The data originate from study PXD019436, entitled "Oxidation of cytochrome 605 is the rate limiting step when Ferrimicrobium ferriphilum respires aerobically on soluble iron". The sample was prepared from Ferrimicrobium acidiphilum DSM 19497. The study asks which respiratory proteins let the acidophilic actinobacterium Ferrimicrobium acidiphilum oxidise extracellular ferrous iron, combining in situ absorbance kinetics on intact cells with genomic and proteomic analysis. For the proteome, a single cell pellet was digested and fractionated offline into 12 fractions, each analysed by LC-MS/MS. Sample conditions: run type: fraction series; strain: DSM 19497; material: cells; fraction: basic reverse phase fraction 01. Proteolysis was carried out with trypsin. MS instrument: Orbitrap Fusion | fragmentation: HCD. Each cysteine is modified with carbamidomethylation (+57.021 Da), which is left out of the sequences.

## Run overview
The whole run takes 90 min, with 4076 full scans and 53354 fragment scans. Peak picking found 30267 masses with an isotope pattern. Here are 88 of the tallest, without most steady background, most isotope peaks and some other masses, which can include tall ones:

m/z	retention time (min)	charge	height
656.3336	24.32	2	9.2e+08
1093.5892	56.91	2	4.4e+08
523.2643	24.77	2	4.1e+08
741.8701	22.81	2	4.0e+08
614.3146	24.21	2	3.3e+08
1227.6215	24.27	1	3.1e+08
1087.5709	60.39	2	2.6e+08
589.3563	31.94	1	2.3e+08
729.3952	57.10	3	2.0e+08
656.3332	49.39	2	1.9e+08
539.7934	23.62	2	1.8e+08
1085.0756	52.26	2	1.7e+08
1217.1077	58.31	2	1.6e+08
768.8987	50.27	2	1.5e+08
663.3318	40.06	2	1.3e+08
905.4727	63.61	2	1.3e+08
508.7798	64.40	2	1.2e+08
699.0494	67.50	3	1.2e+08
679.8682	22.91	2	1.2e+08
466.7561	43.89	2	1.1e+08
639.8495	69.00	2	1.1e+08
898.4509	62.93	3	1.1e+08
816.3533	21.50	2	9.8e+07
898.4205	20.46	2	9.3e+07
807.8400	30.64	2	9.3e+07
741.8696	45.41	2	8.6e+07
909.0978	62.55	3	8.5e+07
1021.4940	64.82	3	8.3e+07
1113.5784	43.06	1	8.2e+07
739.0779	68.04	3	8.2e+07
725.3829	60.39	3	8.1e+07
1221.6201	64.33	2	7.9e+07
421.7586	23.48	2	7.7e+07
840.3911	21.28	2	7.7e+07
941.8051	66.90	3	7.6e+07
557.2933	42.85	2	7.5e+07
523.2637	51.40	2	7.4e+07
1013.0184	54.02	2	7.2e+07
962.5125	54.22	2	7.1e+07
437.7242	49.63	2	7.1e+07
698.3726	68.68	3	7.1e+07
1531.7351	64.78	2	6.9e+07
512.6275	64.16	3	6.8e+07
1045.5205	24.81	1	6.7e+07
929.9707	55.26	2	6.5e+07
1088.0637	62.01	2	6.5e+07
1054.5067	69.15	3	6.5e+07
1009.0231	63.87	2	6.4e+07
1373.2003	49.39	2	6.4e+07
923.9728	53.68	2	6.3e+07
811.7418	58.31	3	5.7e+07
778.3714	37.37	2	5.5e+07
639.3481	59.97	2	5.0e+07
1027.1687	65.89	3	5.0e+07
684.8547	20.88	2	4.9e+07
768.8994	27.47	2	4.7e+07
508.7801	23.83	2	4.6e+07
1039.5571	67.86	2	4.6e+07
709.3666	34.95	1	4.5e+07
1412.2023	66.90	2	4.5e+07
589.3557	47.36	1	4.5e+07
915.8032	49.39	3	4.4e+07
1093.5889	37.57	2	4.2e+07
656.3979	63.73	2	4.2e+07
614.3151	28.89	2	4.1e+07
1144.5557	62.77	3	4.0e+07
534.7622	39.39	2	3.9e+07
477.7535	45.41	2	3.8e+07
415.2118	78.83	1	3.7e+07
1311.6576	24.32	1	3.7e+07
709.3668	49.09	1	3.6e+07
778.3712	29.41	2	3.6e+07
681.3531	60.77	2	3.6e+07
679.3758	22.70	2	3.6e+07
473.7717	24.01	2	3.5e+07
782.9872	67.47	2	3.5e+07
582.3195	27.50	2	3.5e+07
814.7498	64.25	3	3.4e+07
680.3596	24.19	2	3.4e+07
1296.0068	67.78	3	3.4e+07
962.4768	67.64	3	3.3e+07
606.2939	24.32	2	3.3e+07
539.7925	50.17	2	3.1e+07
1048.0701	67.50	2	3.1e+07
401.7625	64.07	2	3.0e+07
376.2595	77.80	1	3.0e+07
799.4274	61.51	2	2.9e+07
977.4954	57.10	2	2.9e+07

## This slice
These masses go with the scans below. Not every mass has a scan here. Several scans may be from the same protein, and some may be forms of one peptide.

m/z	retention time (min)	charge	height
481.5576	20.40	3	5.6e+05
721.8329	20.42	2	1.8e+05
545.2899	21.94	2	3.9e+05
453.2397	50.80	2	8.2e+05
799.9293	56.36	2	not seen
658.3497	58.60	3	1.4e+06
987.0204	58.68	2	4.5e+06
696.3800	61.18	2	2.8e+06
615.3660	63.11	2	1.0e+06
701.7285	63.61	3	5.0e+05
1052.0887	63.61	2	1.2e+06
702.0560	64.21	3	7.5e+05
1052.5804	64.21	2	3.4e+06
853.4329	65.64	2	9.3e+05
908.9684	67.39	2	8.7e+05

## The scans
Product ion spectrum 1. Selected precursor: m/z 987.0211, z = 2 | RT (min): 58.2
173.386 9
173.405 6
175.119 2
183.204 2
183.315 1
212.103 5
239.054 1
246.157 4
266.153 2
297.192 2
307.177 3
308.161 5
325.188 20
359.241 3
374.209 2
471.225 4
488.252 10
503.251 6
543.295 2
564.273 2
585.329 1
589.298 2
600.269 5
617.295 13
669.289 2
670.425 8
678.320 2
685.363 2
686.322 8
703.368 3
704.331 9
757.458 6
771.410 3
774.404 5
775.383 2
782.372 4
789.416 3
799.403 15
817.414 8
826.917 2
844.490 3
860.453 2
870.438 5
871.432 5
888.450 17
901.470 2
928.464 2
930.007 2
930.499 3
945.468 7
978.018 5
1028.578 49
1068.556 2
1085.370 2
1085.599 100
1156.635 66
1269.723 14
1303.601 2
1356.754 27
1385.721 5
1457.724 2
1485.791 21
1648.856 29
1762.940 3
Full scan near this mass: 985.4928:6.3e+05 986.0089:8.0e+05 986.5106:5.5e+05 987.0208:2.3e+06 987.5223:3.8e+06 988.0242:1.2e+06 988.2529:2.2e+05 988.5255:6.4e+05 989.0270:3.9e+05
Putative peptide: NPIYESLAGPSSSPTLLAR (confidence 99%)
Interpreted peaks: y1 = 175.119; b2 = 212.103; y2 = 246.157; a3 = 297.192; b3-H2O = 307.177; b3-NH3 = 308.161; b3 = 325.188; y3 = 359.241; internal PIY = 374.209; b4-NH3 = 471.225; b4 = 488.252; internal PIYE = 503.251; a5 = 589.298; b5-NH3 = 600.269; b5 = 617.295; y6 = 670.425; b6-H2O = 686.322; internal PIYESL = 703.368; b6 = 704.331; y7 = 757.458; a7 = 789.416; b7-H2O = 799.403; b7 = 817.414; y8 = 844.490; a8 = 860.453; b8-H2O = 870.438; b8 = 888.450; y18++ = 930.007; b9 = 945.468; precursor-H2O++ = 978.018; y10 = 1028.578; y11 = 1085.599; y12 = 1156.635; y13 = 1269.723; y14 = 1356.754; y15 = 1485.791; y16 = 1648.856

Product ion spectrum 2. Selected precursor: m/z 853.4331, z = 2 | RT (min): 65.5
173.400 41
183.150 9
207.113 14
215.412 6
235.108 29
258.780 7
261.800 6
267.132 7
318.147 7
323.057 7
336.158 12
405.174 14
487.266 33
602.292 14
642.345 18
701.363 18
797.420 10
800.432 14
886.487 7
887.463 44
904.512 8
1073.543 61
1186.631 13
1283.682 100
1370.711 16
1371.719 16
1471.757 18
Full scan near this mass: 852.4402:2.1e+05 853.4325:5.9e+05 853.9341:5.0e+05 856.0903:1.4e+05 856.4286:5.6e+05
Putative peptide: no reliable match

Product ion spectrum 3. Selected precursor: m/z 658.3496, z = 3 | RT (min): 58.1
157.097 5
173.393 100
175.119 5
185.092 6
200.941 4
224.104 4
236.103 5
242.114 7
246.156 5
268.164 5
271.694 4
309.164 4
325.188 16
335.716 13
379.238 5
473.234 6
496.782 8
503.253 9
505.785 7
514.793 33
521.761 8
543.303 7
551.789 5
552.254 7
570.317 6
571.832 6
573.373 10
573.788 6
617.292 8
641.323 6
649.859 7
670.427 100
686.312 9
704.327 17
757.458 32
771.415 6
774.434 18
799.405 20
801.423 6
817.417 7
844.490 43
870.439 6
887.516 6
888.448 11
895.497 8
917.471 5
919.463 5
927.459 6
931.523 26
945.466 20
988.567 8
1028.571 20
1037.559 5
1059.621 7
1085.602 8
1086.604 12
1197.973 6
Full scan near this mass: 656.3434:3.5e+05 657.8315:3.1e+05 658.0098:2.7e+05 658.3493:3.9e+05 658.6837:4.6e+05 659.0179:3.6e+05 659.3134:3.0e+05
The same neutral mass as scan 1, at another charge and at about the same time. Recurring here: that scan's b9, y1, y2, y6, y7, y8, y10 and y11.
Putative peptide: NPIYESLAGPSSSPTLLAR (confidence 98%)
Interpreted peaks: internal PS-CO = 157.097; y1 = 175.119; internal PS = 185.092; internal GPS-H2O = 224.104; internal GPS = 242.114; y2 = 246.156; b3 = 325.188; y6++ = 335.716; internal PIYE = 503.253; y10-H2O++ = 505.785; y10++ = 514.793; y11++ = 543.303; y5 = 573.373; b5 = 617.292; y6 = 670.427; b6-H2O = 686.312; b6 = 704.327; y7 = 757.458; b7-H2O = 799.405; b7 = 817.417; y8 = 844.490; b8-H2O = 870.439; b8 = 888.448; a9 = 917.471; b9-H2O = 927.459; y9 = 931.523; b9 = 945.466; y10 = 1028.571; y11 = 1085.602

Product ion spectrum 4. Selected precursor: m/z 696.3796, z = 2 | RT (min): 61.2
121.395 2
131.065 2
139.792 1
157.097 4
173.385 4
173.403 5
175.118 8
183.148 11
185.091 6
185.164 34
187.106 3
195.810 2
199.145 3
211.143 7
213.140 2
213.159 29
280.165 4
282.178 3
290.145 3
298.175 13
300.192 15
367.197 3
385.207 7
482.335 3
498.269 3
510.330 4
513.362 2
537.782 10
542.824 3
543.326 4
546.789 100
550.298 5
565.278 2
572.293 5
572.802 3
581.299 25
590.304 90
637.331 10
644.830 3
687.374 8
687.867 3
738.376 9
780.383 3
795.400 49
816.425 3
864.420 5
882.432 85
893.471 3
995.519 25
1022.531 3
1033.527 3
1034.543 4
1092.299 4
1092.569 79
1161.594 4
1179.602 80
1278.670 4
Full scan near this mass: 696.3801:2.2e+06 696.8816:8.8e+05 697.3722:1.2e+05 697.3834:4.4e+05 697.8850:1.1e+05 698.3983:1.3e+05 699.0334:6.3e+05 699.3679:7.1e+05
Putative peptide: LVSPLSGTSFIDR (confidence 99%)
Interpreted peaks: internal SP-CO = 157.097; y1 = 175.118; internal PL-CO = 183.148; internal SP = 185.091; a2 = 185.164; internal VS = 187.106; internal PL = 211.143; b2 = 213.159; internal SPL-H2O = 280.165; b3-H2O = 282.178; y2 = 290.145; internal SPL = 298.175; b3 = 300.192; internal SPLS = 385.207; a5 = 482.335; b5 = 510.330; y10-H2O++ = 537.782; y10++ = 546.789; y4 = 550.298; y11-H2O++ = 581.299; y11++ = 590.304; y5 = 637.331; precursor-H2O++ = 687.374; precursor-NH3++ = 687.867; y6 = 738.376; y7 = 795.400; y8-H2O = 864.420; y8 = 882.432; y9 = 995.519; y10 = 1092.569; y11-H2O = 1161.594; y11 = 1179.602; y12 = 1278.670

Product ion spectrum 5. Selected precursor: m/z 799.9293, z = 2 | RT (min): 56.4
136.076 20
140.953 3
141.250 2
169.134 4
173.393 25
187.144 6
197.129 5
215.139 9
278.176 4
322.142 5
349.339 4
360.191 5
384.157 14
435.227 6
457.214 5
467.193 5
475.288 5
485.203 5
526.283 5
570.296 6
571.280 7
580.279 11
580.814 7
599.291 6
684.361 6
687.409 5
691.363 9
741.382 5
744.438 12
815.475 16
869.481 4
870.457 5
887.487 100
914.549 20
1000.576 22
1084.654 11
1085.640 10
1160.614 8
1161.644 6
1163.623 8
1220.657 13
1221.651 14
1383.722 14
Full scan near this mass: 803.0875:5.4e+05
Putative peptide: no confident match

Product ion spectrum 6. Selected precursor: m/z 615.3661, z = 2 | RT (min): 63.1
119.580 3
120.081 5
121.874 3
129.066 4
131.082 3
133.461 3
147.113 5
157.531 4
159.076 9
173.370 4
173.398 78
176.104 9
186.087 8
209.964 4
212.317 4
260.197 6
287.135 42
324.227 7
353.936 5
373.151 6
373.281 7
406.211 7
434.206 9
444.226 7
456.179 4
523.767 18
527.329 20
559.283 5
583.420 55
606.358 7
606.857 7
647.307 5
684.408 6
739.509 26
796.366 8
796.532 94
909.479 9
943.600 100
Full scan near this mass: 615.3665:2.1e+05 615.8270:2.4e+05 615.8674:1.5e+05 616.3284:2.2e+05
Putative peptide: TGQFGGVPLLLK (confidence 99%)
Interpreted peaks: imm. F = 120.081; a2 = 131.082; y1 = 147.113; b2 = 159.076; internal GQ = 186.087; y2 = 260.197; b3 = 287.135; internal PLL = 324.227; y3 = 373.281; a4 = 406.211; b4 = 434.206; y5 = 583.420; precursor-H2O++ = 606.358; precursor-NH3++ = 606.857; b7 = 647.307; y7 = 739.509; y8 = 796.532; y9 = 943.600

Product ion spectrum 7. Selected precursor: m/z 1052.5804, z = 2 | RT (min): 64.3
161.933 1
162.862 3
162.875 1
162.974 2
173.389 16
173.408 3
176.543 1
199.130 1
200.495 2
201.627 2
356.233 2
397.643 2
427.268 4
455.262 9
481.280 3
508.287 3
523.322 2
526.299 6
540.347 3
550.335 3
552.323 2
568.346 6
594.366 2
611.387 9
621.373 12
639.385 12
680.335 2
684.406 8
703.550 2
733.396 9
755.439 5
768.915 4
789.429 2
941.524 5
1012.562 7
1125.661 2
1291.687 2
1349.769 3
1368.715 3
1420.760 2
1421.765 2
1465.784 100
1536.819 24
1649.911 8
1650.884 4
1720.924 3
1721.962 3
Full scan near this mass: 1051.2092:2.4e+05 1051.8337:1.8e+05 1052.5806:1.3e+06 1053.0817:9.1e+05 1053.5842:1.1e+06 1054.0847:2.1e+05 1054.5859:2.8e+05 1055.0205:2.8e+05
Putative peptide: GGVGLALAPGGQ[Deamidated]IAWAPVIAER (confidence 85%)
Interpreted peaks: a6 = 427.268; b6 = 455.262; b7-H2O = 550.335; b7 = 568.346; a8 = 611.387; b8-H2O = 621.373; b8 = 639.385; y6 = 684.406; y14++ = 733.396; y7 = 755.439; y15++ = 768.915; y8 = 941.524; y9 = 1012.562; b16 = 1420.760; b16 isotope = 1421.765; y14 = 1465.784; y15 = 1536.819; y16 = 1649.911

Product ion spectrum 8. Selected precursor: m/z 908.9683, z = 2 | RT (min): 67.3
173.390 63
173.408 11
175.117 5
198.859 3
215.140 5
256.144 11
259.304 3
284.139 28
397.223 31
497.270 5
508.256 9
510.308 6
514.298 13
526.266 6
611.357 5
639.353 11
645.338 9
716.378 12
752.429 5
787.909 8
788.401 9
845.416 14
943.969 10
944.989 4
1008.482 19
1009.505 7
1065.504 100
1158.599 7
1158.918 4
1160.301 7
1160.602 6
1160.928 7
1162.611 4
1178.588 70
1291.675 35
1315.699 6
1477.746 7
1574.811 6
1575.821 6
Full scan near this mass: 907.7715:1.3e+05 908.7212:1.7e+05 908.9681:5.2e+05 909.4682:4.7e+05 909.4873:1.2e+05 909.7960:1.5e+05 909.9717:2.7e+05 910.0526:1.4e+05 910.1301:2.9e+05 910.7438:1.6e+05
Putative peptide: ELPWLIGYEAMPLER (confidence 99%)
Interpreted peaks: y1 = 175.117; a2 = 215.140; internal PW-CO = 256.144; internal PW = 284.139; internal LPW = 397.223; y4-NH3 = 497.270; b4-H2O = 508.256; internal LPWL = 510.308; y4 = 514.298; b4 = 526.266; a5 = 611.357; b5 = 639.353; y5 = 645.338; y6 = 716.378; b6 = 752.429; y13++ = 787.909; y7 = 845.416; y8 = 1008.482; y9 = 1065.504; y10 = 1178.588; y11 = 1291.675; y12 = 1477.746; y13 = 1574.811; y13 isotope = 1575.821

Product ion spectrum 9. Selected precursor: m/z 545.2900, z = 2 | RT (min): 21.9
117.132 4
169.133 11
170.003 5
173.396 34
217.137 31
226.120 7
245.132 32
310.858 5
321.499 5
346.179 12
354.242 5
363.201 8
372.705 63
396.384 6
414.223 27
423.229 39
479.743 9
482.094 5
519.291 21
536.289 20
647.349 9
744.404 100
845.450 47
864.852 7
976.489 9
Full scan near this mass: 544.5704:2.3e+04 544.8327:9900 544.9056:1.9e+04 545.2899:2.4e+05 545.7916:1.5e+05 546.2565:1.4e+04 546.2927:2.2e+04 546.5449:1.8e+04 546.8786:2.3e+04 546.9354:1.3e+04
Putative peptide: LMTPQGVSTR (confidence 99%)
Interpreted peaks: a2 = 217.137; internal PQ = 226.120; b2 = 245.132; b3 = 346.179; y3 = 363.201; y7++ = 372.705; y8-H2O++ = 414.223; y8++ = 423.229; y9-H2O++ = 479.743; y5 = 519.291; precursor-H2O++ = 536.289; y6 = 647.349; y7 = 744.404; y8 = 845.450; y9 = 976.489

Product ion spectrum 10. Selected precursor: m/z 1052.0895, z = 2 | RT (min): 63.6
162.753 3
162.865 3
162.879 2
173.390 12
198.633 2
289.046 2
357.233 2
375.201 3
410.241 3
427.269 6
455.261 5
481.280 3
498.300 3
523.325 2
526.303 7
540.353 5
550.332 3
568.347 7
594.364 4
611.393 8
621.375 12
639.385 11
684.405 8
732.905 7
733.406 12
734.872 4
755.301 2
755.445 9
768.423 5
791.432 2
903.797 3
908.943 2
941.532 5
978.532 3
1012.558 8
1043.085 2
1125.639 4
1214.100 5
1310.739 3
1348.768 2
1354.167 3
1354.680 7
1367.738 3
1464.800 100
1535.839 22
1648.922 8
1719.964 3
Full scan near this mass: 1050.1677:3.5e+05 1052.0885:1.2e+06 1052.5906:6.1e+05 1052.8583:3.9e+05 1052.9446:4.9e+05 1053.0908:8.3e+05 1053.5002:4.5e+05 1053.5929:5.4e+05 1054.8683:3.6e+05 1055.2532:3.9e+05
Relative to scan 7, the neutral mass is about 0.98 Da lighter. Shared peaks include that scan's b6, b7, b8, y6, y7, y8 and y9. Shifted by that mass, divided by the ion's charge: scan 7's y14 to 1464.800, y14++ to 732.905, y15 to 1535.839, y15++ to 768.423, y16 to 1648.922.
Putative peptide: GGVGLALAPGGQIAWAPVIAER (confidence 99%)
Interpreted peaks: y3 = 375.201; a6 = 427.269; b6 = 455.261; a7 = 540.353; b7-H2O = 550.332; b7 = 568.347; a8 = 611.393; b8-H2O = 621.375; b8 = 639.385; y6 = 684.405; y14++ = 732.905; y14++ isotope = 733.406; y7 = 755.445; y15++ = 768.423; y8 = 941.532; b12 = 978.532; y9 = 1012.558; precursor-H2O++ = 1043.085; y10 = 1125.639; y12 = 1310.739; y13 = 1367.738; y14 = 1464.800; y15 = 1535.839; y16 = 1648.922; y17 = 1719.964

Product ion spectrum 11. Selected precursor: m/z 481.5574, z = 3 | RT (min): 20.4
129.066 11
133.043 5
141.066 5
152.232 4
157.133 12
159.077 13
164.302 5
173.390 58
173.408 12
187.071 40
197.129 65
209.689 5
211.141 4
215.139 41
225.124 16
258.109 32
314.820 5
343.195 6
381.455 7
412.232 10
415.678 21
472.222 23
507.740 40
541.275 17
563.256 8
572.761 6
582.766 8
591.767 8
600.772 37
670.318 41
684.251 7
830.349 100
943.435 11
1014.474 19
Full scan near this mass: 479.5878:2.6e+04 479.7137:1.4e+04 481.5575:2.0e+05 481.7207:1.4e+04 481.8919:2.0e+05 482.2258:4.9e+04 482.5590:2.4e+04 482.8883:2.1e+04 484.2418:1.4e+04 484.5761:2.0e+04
Putative peptide: EIGEALCEEGHAK (confidence 99%)
Interpreted peaks: imm. C(cam) = 133.043; internal GE-CO = 159.077; internal GE = 187.071; a2 = 215.139; b2-H2O = 225.124; internal GEA = 258.109; y4 = 412.232; y7++ = 415.678; y8++ = 472.222; y9++ = 507.740; y5 = 541.275; y10-H2O++ = 563.256; y11-H2O++ = 591.767; y11++ = 600.772; y6 = 670.318; y7 = 830.349; y8 = 943.435; y9 = 1014.474

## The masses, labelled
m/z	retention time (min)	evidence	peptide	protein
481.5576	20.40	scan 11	EIGEALCEEGHAK	Putative peptidase (A0A0D8FXW7)
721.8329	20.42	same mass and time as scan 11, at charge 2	EIGEALCEEGHAK	Putative peptidase (A0A0D8FXW7)
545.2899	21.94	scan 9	LMTPQGVSTR	Lipoprotein LpqB (A0A0D8FST7)
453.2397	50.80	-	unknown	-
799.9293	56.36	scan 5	unknown	-
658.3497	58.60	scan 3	NPIYESLAGPSSSPTLLAR	Lipoprotein LpqB (A0A0D8FST7)
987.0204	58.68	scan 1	NPIYESLAGPSSSPTLLAR	Lipoprotein LpqB (A0A0D8FST7)
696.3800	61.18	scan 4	LVSPLSGTSFIDR	Lipoprotein LpqB (A0A0D8FST7)
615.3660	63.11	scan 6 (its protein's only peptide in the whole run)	TGQFGGVPLLLK	nylA1 (rests on one peptide)
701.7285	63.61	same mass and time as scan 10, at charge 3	GGVGLALAPGGQIAWAPVIAER	Lipoprotein LpqB (A0A0D8FST7)
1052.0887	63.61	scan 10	GGVGLALAPGGQIAWAPVIAER	Lipoprotein LpqB (A0A0D8FST7)
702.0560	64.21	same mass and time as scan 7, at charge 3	GGVGLALAPGGQ[Deamidated]IAWAPVIAER	Lipoprotein LpqB (A0A0D8FST7)
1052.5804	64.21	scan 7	GGVGLALAPGGQ[Deamidated]IAWAPVIAER	Lipoprotein LpqB (A0A0D8FST7)
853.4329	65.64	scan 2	unknown	-
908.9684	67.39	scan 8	ELPWLIGYEAMPLER	Putative peptidase (A0A0D8FXW7)

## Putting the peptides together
- Scans 1, 3, 4, 7, 9 and 10: 4 peptides of Lipoprotein LpqB (FEAC_19450, A0A0D8FST7). These scans cover residues 76-107, 192-210 and 219-231 of its 380 residues.
- Scans 8 and 11: 2 peptides of Putative peptidase (FEAC_01050, A0A0D8FXW7). These scans cover residues 37-51 and 183-195 of its 374 residues.